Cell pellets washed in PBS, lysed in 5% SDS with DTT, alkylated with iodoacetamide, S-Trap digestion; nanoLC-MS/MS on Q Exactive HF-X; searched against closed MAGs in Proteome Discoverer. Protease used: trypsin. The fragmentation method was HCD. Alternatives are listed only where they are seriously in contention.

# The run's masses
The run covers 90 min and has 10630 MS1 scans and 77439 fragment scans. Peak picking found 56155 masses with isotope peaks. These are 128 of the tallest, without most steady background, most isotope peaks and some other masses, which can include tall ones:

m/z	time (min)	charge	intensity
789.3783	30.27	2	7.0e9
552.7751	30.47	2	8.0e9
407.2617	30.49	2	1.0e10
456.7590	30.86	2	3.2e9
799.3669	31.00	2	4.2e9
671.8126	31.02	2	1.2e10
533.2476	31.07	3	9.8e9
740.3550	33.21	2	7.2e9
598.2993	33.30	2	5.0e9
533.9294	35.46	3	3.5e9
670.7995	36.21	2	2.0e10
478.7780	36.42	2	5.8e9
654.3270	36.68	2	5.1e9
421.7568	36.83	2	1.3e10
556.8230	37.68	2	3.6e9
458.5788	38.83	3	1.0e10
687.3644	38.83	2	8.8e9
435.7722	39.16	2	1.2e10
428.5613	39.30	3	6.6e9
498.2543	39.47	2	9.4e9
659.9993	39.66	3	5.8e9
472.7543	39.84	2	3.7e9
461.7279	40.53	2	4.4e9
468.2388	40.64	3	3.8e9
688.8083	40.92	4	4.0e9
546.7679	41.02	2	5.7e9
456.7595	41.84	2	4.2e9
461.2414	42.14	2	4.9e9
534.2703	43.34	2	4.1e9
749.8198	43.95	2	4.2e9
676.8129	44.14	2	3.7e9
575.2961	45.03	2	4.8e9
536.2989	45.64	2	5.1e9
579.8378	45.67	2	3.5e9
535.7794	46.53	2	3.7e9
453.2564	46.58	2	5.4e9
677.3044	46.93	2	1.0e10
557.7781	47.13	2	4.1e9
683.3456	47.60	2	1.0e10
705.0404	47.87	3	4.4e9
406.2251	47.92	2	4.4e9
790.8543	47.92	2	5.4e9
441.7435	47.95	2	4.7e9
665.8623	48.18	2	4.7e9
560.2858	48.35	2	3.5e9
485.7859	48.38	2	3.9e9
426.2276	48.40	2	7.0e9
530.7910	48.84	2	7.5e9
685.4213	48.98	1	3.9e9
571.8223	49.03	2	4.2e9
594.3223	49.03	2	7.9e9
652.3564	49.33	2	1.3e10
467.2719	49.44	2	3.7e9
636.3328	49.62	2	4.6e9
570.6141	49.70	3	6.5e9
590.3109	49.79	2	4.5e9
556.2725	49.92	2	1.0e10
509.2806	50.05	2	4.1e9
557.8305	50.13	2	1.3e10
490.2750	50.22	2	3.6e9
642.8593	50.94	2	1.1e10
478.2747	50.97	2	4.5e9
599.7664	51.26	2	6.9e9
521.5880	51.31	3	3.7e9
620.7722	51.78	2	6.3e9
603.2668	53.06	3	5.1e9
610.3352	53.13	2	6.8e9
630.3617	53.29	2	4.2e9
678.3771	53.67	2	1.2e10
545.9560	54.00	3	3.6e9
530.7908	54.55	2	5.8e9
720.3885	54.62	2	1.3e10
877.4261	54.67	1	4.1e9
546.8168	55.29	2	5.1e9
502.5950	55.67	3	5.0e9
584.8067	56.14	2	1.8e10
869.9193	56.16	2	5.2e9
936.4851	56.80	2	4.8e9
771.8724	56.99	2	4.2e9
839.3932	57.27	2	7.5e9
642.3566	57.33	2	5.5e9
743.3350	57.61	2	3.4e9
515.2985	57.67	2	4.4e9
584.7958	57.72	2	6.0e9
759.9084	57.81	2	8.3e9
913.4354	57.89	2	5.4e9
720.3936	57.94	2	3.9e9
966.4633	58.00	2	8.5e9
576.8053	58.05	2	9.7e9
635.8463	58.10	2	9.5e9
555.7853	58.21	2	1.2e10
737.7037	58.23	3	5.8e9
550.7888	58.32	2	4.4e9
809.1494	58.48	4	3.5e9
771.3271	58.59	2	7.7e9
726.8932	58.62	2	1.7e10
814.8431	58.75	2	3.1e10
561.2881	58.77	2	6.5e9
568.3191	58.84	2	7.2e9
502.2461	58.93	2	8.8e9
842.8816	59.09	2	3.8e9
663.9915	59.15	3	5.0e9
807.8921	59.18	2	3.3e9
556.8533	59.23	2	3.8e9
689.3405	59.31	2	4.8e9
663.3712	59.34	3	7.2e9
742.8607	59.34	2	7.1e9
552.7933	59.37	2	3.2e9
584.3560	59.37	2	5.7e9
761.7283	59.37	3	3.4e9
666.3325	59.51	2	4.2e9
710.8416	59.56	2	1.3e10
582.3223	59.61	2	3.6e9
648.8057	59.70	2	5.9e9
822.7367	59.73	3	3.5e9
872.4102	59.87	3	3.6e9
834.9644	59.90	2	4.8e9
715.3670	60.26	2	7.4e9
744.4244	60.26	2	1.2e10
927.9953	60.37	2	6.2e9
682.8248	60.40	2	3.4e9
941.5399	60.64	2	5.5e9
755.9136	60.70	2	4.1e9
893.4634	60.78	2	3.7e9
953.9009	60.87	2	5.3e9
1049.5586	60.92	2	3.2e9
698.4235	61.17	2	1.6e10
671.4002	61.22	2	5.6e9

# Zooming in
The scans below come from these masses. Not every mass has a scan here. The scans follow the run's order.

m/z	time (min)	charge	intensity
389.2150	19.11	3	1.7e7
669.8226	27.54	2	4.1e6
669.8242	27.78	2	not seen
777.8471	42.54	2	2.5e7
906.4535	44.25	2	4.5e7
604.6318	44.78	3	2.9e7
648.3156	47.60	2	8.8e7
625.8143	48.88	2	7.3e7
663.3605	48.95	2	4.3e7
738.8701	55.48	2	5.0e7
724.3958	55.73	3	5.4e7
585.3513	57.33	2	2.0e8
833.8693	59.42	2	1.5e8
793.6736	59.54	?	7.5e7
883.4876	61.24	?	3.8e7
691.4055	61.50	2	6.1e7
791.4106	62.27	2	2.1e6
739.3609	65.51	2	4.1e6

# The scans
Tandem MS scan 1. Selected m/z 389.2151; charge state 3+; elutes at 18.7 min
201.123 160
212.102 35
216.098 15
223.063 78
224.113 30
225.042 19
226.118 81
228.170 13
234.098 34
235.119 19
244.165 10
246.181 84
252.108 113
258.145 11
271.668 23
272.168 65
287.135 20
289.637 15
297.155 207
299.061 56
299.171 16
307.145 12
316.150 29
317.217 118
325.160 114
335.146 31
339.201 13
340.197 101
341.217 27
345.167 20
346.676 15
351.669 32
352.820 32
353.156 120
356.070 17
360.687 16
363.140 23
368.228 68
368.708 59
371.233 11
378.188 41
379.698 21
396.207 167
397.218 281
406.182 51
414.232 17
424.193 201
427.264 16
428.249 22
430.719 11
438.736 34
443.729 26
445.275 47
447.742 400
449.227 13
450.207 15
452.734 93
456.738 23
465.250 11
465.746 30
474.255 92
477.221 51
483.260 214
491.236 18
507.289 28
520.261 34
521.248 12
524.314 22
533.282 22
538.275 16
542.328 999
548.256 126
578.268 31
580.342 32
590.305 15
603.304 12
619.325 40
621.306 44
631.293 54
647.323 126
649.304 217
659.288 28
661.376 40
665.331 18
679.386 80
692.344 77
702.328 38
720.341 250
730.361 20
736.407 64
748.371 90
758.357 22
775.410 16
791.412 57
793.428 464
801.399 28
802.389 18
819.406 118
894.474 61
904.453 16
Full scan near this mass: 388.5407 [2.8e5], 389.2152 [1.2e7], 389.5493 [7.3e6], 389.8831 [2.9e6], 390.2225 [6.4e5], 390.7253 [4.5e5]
Assignments: nothing assigned
Candidate: no peptide assigned

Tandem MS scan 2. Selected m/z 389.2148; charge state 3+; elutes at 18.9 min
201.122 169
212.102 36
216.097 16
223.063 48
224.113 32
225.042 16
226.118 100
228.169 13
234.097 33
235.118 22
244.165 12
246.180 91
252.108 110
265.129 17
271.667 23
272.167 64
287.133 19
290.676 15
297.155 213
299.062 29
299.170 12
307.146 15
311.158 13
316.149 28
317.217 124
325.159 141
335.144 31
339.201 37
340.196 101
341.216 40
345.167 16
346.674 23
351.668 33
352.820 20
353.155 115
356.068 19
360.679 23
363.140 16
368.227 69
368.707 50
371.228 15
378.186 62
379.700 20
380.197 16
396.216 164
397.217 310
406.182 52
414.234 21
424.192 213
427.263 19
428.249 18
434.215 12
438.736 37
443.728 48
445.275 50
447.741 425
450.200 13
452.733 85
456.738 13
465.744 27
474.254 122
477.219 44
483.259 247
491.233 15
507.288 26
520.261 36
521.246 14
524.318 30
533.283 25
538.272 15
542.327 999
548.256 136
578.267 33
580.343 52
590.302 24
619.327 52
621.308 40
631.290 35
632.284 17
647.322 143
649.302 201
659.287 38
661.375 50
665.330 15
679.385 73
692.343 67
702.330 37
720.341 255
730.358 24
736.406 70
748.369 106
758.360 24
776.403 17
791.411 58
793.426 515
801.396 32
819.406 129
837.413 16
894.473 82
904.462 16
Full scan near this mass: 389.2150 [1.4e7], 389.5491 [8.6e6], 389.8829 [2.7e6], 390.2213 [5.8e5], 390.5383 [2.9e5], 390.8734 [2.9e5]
Assignments: nothing assigned
Candidate: no peptide assigned

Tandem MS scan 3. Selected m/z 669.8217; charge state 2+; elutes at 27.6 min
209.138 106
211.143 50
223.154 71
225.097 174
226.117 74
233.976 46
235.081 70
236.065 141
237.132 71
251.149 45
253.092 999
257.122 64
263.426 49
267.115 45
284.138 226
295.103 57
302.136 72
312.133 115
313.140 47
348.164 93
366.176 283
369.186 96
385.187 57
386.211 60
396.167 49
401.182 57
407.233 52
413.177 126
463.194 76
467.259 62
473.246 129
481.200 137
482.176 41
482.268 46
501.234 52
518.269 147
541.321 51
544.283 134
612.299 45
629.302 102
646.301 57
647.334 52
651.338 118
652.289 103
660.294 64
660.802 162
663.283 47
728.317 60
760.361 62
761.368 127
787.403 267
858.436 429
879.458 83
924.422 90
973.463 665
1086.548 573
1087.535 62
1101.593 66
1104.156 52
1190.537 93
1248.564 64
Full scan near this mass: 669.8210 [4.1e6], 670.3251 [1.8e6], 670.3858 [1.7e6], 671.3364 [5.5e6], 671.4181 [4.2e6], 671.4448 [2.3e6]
Assignments: 386.21: y3+ | 473.25: y4+ | 544.28: y5+ | 787.40: y8+ | 858.44: y9+ | 973.46: y10+ | 1086.55: y11+ | 612.30: y12++ | 253.09: b2+ | 366.18: b3+ | 481.20: b4+ | 369.19: y3-NH3+ | 235.08: b2-H2O+ | 348.16: b3-H2O+ | 463.19: b4-H2O+ | 225.10: a2+ | 223.15: int HL-CO | 251.15: int HL
Candidate: DHLDAGSVASPNR, secure

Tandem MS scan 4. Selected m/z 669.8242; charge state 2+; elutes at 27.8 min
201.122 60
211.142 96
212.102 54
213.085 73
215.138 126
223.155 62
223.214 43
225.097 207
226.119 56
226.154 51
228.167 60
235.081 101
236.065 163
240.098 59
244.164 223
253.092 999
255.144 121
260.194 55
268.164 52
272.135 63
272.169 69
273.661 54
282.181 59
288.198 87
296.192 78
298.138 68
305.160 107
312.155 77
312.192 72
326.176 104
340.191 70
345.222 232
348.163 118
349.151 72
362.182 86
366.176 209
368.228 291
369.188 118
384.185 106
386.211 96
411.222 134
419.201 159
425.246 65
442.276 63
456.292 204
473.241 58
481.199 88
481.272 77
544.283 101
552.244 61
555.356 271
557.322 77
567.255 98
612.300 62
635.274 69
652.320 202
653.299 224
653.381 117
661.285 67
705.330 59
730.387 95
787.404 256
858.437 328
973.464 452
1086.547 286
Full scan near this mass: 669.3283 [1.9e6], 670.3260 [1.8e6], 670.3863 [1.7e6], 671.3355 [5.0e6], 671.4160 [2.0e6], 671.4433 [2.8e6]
The same precursor as scan 3 and at about the same time. The peaks in common include scan 3's y3+, y4+, y5+, y8+, y9+, y10+, y11+ and y12++.
Assignments: 386.21: y3+ | 473.24: y4+ | 544.28: y5+ | 730.39: y7+ | 787.40: y8+ | 858.44: y9+ | 973.46: y10+ | 1086.55: y11+ | 612.30: y12++ | 253.09: b2+ | 366.18: b3+ | 481.20: b4+ | 552.24: b5+ | 272.14: y2-NH3+ | 369.19: y3-NH3+ | 235.08: b2-H2O+ | 348.16: b3-H2O+ | 225.10: a2+ | 212.10: int PN
Candidate: DHLDAGSVASPNR, secure

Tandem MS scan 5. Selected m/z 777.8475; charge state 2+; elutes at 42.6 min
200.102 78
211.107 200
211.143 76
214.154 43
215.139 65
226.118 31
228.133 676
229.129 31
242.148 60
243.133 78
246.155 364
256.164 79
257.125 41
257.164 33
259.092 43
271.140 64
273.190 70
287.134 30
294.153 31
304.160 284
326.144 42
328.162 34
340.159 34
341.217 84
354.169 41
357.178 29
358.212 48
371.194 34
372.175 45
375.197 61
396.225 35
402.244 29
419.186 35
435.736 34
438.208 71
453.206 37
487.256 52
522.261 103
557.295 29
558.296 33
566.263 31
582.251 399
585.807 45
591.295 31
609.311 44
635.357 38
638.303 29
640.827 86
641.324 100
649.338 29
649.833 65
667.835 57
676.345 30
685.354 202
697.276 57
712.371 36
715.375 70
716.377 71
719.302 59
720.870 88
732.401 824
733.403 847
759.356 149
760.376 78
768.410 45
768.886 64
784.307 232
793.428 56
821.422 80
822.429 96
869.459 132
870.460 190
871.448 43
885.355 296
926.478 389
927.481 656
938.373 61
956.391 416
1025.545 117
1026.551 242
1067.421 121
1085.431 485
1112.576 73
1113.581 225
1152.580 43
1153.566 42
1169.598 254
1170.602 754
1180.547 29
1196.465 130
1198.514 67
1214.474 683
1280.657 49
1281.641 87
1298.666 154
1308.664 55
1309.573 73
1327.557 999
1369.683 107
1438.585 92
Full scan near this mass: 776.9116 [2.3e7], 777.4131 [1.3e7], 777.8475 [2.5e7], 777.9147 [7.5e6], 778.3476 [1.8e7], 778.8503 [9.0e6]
Assignments: 304.16: y2+ | 419.19: y3+ | 582.25: y4+ | 697.28: y5+ | 784.31: y6+ | 885.36: y7+ | 956.39: y8+ | 1085.43: y9+ | 1214.47: y10+ | 1327.56: y11+ | 228.13: b2+ | 341.22: b3+ | 287.13: y2-NH3+ | 938.37: y8-H2O+ | 1067.42: y9-H2O+ | 1196.47: y10-H2O+ | 1438.59: y12-NH3+ | 719.30: y12-H2O++ | 211.11: b2-NH3+ | 372.18: int IEE
Candidate: VQIEEATSDYDRE, secure

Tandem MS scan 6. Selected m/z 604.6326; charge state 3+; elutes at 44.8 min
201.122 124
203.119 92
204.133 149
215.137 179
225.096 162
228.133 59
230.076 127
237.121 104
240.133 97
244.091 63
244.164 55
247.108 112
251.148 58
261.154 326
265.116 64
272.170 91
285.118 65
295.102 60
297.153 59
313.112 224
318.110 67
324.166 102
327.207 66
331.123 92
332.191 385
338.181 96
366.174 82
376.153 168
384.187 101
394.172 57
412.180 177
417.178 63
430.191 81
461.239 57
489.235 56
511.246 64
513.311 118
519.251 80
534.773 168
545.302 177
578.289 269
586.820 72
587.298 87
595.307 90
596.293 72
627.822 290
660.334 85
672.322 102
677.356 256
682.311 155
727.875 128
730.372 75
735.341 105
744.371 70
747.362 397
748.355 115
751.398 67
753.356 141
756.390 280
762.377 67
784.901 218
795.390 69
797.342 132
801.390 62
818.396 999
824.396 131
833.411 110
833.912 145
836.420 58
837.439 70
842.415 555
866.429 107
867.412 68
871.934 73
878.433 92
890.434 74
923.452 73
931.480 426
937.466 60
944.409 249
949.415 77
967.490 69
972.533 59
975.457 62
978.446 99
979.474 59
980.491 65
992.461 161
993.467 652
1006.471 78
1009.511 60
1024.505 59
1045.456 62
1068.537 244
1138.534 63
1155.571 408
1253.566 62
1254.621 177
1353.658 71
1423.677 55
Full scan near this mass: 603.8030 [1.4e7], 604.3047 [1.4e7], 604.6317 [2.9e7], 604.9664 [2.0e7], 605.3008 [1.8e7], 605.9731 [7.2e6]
Assignments: 204.13: y2+ | 261.15: y3+ | 332.19: y4+ | 545.30: y6+ | 660.33: y7+ | 747.36: y8+ | 818.40: y9+ | 931.48: y10+ | 1068.54: y11+ | 534.77: y11++ | 1155.57: y12+ | 578.29: y12++ | 627.82: y13++ | 677.36: y14++ | 727.88: y15++ | 756.39: y16++ | 784.90: y17++ | 842.42: y18++ | 244.09: b3+ | 1138.53: y12-NH3+ | 833.41: y18-H2O++ | 489.24: b11-NH3++ | 682.31: b15-H2O++ | 201.12: int TV | 225.10: int SH | 228.13: int VAG | 230.08: int DN | 251.15: int HI | 324.17: int VSH | 331.12: int N(deam)GGT | 338.18: int SHI | 833.91: y18-H2O++ M+1
Candidate: GAN(deam)GGTVVSHIASDNVAGGK, secure

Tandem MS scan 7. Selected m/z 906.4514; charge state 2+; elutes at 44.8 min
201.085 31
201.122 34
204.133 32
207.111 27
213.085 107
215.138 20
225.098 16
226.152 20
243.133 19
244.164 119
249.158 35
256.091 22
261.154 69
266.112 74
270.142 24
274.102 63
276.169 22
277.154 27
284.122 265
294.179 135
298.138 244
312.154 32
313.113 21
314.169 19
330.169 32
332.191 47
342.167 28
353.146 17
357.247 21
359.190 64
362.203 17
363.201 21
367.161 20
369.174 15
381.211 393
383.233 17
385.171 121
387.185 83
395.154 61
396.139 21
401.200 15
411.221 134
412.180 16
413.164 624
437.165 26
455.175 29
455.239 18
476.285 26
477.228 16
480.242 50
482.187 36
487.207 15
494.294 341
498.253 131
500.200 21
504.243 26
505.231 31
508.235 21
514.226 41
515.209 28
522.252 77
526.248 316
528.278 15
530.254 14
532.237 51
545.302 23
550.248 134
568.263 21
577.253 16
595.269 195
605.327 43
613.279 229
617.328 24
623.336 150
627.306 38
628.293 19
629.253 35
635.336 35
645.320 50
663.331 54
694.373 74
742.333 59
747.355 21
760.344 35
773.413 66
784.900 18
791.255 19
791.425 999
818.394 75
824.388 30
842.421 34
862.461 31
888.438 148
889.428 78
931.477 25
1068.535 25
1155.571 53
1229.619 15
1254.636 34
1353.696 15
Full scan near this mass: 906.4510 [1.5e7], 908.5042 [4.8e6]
Assignments: 204.13: y2+ | 261.15: y3+ | 332.19: y4+ | 545.30: y6+ | 747.36: y8+ | 818.39: y9+ | 931.48: y10+ | 1068.54: y11+ | 1155.57: y12+ | 1254.64: y13+ | 1353.70: y14+ | 784.90: y17++ | 528.28: y6-NH3+ | 225.10: b3-H2O+ | 824.39: b19-NH3++
Candidate: GANGGTVVSHIASDNVAGGK picked at isotope +1, uncertain / GAN(deam)GGTVVSHIASDNVAGGK, outside chance
A deamidated peptide is hard to tell from a heavier isotope of the unmodified one.

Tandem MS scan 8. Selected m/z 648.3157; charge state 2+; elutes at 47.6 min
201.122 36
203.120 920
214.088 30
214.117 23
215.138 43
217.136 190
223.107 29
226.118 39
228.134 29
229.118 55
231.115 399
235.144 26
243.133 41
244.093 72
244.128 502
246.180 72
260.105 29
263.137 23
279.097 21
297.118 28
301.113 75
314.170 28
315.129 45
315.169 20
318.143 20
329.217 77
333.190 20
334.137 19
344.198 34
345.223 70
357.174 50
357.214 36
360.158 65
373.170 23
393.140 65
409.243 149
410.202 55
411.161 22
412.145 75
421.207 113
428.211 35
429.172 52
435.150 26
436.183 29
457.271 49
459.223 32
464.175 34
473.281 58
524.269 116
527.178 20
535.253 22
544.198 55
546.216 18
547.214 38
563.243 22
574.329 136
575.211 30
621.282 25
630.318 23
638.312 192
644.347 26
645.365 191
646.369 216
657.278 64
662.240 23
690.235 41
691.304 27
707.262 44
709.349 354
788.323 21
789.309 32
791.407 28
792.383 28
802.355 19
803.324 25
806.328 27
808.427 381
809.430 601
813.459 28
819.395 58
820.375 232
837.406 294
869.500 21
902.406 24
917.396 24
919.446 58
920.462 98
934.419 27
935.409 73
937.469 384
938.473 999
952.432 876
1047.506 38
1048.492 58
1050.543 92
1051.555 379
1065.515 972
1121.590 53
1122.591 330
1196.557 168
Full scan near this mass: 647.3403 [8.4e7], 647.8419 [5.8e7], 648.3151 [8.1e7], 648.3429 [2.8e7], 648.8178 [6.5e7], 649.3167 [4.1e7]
Assignments: 246.18: y2+ | 409.24: y3+ | 524.27: y4+ | 638.31: y5+ | 709.35: y6+ | 837.41: y7+ | 952.43: y8+ | 1065.52: y9+ | 1196.56: y10+ | 231.12: b2+ | 344.20: b3+ | 459.22: b4+ | 621.28: y5-NH3+ | 819.40: y7-H2O+ | 820.38: y7-NH3+ | 410.20: y7-H2O++ | 934.42: y8-H2O+ | 935.41: y8-NH3+ | 1047.51: y9-H2O+ | 1048.49: y9-NH3+ | 203.12: a2+ | 201.12: int LD-CO | 229.12: int LD | 235.14: int YV-CO | 244.09: int DQ | 263.14: int YV | 279.10: int DY | 301.11: int AND | 315.13: int DQA | 357.17: int LDQ | 360.16: int MLD | 393.14: int NDY | 428.21: int LDQA | 429.17: int DQAN | 464.18: int ANDY
Candidate: VMLDQANDYVK, secure

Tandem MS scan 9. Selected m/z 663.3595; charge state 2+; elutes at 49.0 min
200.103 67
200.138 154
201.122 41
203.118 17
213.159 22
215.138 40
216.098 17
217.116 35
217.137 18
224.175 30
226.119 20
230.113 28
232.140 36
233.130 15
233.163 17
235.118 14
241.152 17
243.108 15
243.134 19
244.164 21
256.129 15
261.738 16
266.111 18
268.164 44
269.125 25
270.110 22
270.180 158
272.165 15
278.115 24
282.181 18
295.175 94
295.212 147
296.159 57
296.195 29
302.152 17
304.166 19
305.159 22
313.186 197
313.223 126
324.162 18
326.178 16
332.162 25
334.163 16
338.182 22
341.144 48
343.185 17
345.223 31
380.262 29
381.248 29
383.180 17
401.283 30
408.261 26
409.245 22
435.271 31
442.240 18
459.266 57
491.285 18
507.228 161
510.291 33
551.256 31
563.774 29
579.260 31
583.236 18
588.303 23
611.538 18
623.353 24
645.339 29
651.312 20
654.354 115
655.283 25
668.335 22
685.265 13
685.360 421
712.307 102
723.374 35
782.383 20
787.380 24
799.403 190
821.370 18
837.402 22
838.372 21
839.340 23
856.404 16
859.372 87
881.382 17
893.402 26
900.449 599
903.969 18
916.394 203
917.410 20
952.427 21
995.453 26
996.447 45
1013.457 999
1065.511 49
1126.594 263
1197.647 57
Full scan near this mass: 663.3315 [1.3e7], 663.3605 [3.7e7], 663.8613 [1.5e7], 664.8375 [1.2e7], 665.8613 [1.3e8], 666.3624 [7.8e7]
Assignments: 232.14: y2+ | 345.22: y3+ | 459.27: y4+ | 588.30: y5+ | 685.36: y6+ | 343.19: y6++ | 799.40: y7+ | 900.45: y8+ | 1197.65: y11+ | 200.10: b2+ | 313.19: b3+ | 442.24: y4-NH3+ | 668.34: y6-NH3+ | 782.38: y7-NH3+ | 295.18: b3-H2O+ | 296.16: b3-NH3+ | 408.26: b4-H2O+ | 409.25: b4-NH3+ | 510.29: b5-NH3+ | 623.35: b6-H2O+ | 654.35: precursor-H2O++ | 341.14: int NPE
Candidate: QALITNPENIGR, secure

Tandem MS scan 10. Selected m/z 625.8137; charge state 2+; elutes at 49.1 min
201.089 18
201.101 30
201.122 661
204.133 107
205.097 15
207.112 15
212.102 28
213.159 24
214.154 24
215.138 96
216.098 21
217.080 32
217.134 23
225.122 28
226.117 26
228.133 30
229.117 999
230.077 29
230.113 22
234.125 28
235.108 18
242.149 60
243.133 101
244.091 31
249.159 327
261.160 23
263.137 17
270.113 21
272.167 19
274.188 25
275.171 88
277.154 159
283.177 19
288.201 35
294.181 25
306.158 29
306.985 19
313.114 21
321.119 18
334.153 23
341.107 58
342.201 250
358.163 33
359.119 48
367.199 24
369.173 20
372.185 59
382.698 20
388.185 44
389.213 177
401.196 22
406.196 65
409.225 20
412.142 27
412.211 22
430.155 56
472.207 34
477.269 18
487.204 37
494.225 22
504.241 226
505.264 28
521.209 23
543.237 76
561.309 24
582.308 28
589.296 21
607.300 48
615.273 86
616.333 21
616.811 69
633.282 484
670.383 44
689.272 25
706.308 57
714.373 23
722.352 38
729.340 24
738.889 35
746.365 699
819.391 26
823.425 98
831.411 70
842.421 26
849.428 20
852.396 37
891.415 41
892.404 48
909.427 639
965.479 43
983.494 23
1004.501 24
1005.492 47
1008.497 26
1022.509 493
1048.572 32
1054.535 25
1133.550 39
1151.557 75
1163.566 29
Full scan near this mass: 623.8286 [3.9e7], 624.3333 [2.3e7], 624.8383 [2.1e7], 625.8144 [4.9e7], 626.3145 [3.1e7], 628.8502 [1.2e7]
Assignments: 275.17: y2+ | 633.28: y6+ | 746.37: y7+ | 909.43: y8+ | 1022.51: y9+ | 1151.56: y10+ | 229.12: b2+ | 342.20: b3+ | 505.26: b4+ | 372.19: y3-H2O+ | 615.27: y6-H2O+ | 729.34: y7-NH3+ | 891.42: y8-H2O+ | 892.40: y8-NH3+ | 1004.50: y9-H2O+ | 1005.49: y9-NH3+ | 1133.55: y10-H2O+ | 201.12: a2+ | 477.27: a4+ | 616.81: precursor-H2O++ | 215.14: int EL-CO | 216.10: int DQ-CO | 225.12: int EL-H2O | 243.13: int EL | 244.09: int DQ | 249.16: int LY-CO | 277.15: int LY | 359.12: int DAGD | 388.19: int ELY-H2O | 406.20: int ELY
Candidate: VELYIDAGDQK, secure

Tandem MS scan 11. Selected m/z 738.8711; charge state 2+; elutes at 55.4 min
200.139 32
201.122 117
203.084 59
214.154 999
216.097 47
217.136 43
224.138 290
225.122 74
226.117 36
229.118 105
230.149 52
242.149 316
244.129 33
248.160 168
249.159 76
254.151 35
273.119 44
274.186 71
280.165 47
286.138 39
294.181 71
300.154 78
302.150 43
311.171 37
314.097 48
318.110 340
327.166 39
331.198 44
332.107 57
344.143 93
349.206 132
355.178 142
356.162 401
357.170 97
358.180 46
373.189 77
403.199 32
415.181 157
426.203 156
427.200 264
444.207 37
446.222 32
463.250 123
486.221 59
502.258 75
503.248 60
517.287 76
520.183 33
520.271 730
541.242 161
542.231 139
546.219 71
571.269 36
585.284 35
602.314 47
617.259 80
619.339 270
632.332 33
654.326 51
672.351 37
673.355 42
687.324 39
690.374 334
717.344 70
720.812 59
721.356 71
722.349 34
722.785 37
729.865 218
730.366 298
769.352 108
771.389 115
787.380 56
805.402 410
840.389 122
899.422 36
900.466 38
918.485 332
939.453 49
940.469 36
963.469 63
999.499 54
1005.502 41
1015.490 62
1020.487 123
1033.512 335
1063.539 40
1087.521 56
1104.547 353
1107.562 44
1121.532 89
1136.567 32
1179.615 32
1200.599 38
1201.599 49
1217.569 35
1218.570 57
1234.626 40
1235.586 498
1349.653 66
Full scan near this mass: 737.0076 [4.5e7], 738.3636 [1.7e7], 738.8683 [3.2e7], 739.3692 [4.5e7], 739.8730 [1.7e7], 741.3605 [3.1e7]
Assignments: 248.16: y2+ | 349.21: y3+ | 463.25: y4+ | 520.27: y5+ | 619.34: y6+ | 690.37: y7+ | 805.40: y8+ | 918.49: y9+ | 1033.51: y10+ | 1104.55: y11+ | 1235.59: y12+ | 242.15: b2+ | 373.19: b3+ | 230.15: y2-H2O+ | 331.20: y3-H2O+ | 446.22: y4-NH3+ | 502.26: y5-H2O+ | 503.25: y5-NH3+ | 602.31: y6-NH3+ | 673.36: y7-NH3+ | 900.47: y9-H2O+ | 1087.52: y11-NH3+ | 1217.57: y12-H2O+ | 1218.57: y12-NH3+ | 224.14: b2-H2O+ | 225.12: b2-NH3+ | 355.18: b3-H2O+ | 356.16: b3-NH3+ | 427.20: b4-NH3+ | 541.24: b5-H2O+ | 542.23: b5-NH3+ | 654.33: b6-H2O+ | 769.35: b7-H2O+ | 840.39: b8-H2O+ | 939.45: b9-H2O+ | 214.15: a2+ | 729.87: precursor-H2O++ | 201.12: int DL-CO | 203.08: int MA | 216.10: int NT | 229.12: int DL | 273.12: int GNT | 286.14: int DAV | 300.15: int ADL | 318.11: int MAD | 344.14: int DLD | 415.18: int ADLD | 730.37: precursor-H2O++ M+1
Candidate: QIMADLDAVGNTTK, secure

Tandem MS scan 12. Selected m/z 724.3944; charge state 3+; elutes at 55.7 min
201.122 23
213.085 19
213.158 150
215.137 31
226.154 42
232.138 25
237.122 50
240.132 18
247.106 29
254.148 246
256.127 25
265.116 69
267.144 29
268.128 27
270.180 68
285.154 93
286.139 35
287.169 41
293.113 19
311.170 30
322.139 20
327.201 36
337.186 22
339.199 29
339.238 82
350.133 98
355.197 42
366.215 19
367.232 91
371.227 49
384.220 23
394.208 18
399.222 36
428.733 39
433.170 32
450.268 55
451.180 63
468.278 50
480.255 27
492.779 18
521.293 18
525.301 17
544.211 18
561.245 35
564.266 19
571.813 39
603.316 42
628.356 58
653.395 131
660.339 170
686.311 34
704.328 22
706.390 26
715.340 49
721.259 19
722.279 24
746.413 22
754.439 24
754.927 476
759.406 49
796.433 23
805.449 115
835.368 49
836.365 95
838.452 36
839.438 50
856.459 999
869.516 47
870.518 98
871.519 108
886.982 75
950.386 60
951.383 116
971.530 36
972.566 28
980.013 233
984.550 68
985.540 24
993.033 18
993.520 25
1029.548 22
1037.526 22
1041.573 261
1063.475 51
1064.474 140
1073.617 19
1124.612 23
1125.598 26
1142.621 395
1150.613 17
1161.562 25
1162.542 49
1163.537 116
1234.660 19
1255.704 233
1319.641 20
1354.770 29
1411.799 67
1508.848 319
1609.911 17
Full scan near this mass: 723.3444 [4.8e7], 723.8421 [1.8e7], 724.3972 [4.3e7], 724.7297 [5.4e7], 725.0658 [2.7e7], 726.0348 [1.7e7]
Assignments: 232.14: y2+ | 603.32: y7+ | 660.34: y8+ | 759.41: y9+ | 856.46: y10+ | 428.73: y10++ | 984.55: y11+ | 492.78: y11++ | 1041.57: y12+ | 521.29: y12++ | 1142.62: y13+ | 571.81: y13++ | 1255.70: y14+ | 628.36: y14++ | 1354.77: y15+ | 1411.80: y16+ | 1508.85: y17+ | 754.93: y17++ | 805.45: y18++ | 886.98: y19++ | 980.01: y21++ | 213.16: b2+ | 270.18: b3+ | 399.22: b4+ | 1029.55: b10+ | 838.45: y10-H2O+ | 839.44: y10-NH3+ | 1124.61: y13-H2O+ | 1125.60: y13-NH3+ | 746.41: y17-NH3++ | 371.23: a4+ | 201.12: int SL | 215.14: int IT | 226.15: int KP | 237.12: int YT-CO | 247.11: int YT-H2O | 254.15: int PGV | 256.13: int TPG | 265.12: int YT | 268.13: int VGE-H2O | 286.14: int VGE | 287.17: int TGK | 293.11: int EY | 311.17: int PVGG | 350.13: int GEY | 355.20: int TPGV | 367.23: int PGVI | 384.22: int TGKP | 451.18: int GEYT | 468.28: int PGVIT | 525.30: int PGVITG
Candidate: LVGEYTPGVITGKPVGGGGSLGR, secure

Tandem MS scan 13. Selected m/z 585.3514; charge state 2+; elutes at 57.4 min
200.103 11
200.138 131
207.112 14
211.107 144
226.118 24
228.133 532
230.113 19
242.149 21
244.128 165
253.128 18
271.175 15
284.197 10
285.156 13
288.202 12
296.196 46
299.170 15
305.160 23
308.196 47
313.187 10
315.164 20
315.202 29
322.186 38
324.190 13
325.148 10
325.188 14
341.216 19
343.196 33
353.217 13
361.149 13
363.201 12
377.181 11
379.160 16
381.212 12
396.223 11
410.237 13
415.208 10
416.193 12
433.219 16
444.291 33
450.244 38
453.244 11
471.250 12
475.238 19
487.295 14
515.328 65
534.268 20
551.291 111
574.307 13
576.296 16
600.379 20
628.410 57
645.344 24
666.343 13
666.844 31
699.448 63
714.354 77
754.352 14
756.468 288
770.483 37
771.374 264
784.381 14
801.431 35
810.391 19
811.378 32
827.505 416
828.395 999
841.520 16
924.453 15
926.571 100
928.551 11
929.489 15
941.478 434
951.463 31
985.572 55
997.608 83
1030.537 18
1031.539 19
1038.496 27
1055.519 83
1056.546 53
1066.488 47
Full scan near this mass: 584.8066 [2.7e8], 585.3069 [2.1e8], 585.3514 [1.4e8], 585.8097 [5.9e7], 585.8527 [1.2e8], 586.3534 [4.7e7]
Assignments: 288.20: y2+ | 444.29: y4+ | 515.33: y5+ | 628.41: y6+ | 699.45: y7+ | 756.47: y8+ | 827.51: y9+ | 926.57: y10+ | 997.61: y11+ | 244.13: b3+ | 343.20: b4+ | 471.25: b6+ | 271.18: y2-NH3+ | 226.12: b3-H2O+ | 325.19: b4-H2O+ | 396.22: b5-H2O+ | 453.24: b6-H2O+ | 315.20: a4+ | 200.10: int AGA | 228.13: int VAG | 242.15: int AAV | 299.17: int AVAG | 313.19: int AAVA | 341.22: int IAGV
Candidate: TAAVAGAIAGVIR, secure

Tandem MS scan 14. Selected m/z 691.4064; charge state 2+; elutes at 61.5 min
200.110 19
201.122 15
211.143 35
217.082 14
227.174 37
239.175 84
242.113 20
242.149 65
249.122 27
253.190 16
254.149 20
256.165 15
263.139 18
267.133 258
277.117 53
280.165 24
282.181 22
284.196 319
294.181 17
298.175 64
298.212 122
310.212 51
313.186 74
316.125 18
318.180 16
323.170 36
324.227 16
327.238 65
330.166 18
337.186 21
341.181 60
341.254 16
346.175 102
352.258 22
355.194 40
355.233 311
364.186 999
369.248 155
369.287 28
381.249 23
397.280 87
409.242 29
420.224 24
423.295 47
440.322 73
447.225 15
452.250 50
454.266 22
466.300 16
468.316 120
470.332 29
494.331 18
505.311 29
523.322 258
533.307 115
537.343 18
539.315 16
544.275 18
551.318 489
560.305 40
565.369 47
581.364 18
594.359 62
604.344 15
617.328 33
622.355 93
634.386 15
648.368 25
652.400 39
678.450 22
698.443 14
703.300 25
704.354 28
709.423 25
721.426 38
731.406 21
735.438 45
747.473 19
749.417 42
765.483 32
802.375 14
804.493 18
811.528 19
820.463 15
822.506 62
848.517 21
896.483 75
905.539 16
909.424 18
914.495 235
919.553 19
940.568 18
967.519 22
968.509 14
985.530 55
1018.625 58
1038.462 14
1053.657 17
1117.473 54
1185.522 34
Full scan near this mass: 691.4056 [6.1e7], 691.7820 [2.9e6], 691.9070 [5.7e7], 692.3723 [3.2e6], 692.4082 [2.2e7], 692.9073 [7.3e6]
Assignments: 267.13: y2+ | 364.19: y3+ | 560.31: y5+ | 617.33: y6+ | 704.35: y7+ | 914.50: y9+ | 985.53: y10+ | 284.20: b3+ | 397.28: b4+ | 468.32: b5+ | 565.37: b6+ | 678.45: b7+ | 765.48: b8+ | 822.51: b9+ | 919.55: b10+ | 1018.63: b11+ | 249.12: y2-H2O+ | 346.18: y3-H2O+ | 896.48: y9-H2O+ | 967.52: y10-H2O+ | 747.47: b8-H2O+ | 804.49: b9-H2O+ | 369.29: a4+ | 440.32: a5+ | 201.12: int LS | 211.14: int PL | 227.17: int IL | 242.11: int SGP | 254.15: int GPV | 280.17: int PLS-H2O | 282.18: int LAP | 294.18: int PVP | 298.18: int PLS | 298.21: int AIL | 341.18: int SGPV | 355.19: int PLSG | 369.25: int AILA | 452.25: int PLSGP | 551.32: int PLSGPV
Candidate: VAILAPLSGPVPTF, secure

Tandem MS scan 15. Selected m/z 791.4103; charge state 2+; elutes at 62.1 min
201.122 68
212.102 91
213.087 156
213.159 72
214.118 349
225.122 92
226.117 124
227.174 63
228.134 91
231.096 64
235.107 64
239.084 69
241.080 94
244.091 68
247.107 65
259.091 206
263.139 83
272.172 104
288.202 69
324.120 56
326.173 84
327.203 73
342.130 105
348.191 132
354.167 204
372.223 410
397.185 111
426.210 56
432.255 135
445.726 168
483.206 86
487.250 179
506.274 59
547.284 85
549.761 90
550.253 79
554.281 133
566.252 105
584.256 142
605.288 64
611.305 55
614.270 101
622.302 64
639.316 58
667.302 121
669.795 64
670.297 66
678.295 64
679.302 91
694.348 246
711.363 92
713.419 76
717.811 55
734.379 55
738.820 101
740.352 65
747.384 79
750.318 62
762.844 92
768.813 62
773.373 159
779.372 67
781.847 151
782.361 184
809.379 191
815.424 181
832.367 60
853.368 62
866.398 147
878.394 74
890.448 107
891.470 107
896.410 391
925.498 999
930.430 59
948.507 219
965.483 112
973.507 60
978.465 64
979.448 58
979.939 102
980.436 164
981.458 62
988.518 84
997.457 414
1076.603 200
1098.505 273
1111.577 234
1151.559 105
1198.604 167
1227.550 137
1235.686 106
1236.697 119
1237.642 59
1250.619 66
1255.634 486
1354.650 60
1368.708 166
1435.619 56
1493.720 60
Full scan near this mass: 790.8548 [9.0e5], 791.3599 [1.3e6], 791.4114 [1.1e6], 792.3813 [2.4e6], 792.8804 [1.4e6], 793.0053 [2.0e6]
Assignments: 372.22: y3+ | 487.25: y4+ | 713.42: y6+ | 925.50: y8+ | 1111.58: y9+ | 1198.60: y10+ | 1255.63: y11+ | 1368.71: y12+ | 214.12: b2+ | 327.20: b3+ | 547.28: y9-H2O++ | 639.32: b6-H2O+ | 965.48: b9-NH3+ | 326.17: int PDI | 554.28: int PDIID
Candidate: VNLGSWPDIIDPQK, probable

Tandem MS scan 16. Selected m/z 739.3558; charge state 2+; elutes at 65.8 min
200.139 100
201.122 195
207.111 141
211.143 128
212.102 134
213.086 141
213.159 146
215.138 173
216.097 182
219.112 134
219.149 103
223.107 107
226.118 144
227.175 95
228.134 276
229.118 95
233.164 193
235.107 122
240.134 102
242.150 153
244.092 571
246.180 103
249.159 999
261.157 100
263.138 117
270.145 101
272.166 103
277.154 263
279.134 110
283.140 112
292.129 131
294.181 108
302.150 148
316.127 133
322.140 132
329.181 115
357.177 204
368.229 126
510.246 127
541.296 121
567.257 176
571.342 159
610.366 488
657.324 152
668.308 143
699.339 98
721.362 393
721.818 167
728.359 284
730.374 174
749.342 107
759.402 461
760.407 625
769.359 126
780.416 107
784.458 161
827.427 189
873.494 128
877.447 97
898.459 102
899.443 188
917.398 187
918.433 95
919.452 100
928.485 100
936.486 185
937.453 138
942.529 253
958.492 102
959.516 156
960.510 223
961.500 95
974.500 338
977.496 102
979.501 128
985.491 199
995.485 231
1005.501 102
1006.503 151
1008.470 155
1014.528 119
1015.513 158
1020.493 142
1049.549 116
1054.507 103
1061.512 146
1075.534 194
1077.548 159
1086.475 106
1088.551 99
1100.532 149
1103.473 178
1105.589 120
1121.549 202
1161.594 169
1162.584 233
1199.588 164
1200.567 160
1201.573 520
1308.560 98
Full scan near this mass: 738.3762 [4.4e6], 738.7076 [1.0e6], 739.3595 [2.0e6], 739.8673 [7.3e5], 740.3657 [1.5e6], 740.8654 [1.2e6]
Assignments: 510.25: y4+ | 657.32: y5+ | 728.36: y6+ | 827.43: y7+ | 898.46: y8+ | 985.49: y9+ | 1100.53: y10+ | 1201.57: y11+ | 277.15: b2+ | 249.16: a2+
Candidate: YITDSAVAFEAYK, probable

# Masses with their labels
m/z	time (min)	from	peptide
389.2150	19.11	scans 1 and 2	unknown
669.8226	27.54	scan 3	DHLDAGSVASPNR
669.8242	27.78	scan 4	DHLDAGSVASPNR
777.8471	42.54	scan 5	VQIEEATSDYDRE
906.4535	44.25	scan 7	GANGGTVVSHIASDNVAGGK picked at isotope +1 (uncertain)
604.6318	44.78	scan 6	GAN(deam)GGTVVSHIASDNVAGGK
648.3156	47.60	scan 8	VMLDQANDYVK
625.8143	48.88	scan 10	VELYIDAGDQK
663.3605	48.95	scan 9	QALITNPENIGR
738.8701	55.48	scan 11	QIMADLDAVGNTTK
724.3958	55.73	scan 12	LVGEYTPGVITGKPVGGGGSLGR
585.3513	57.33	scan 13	TAAVAGAIAGVIR
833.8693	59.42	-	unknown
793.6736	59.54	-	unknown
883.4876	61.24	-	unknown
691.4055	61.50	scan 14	VAILAPLSGPVPTF
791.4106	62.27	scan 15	VNLGSWPDIIDPQK
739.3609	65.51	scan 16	YITDSAVAFEAYK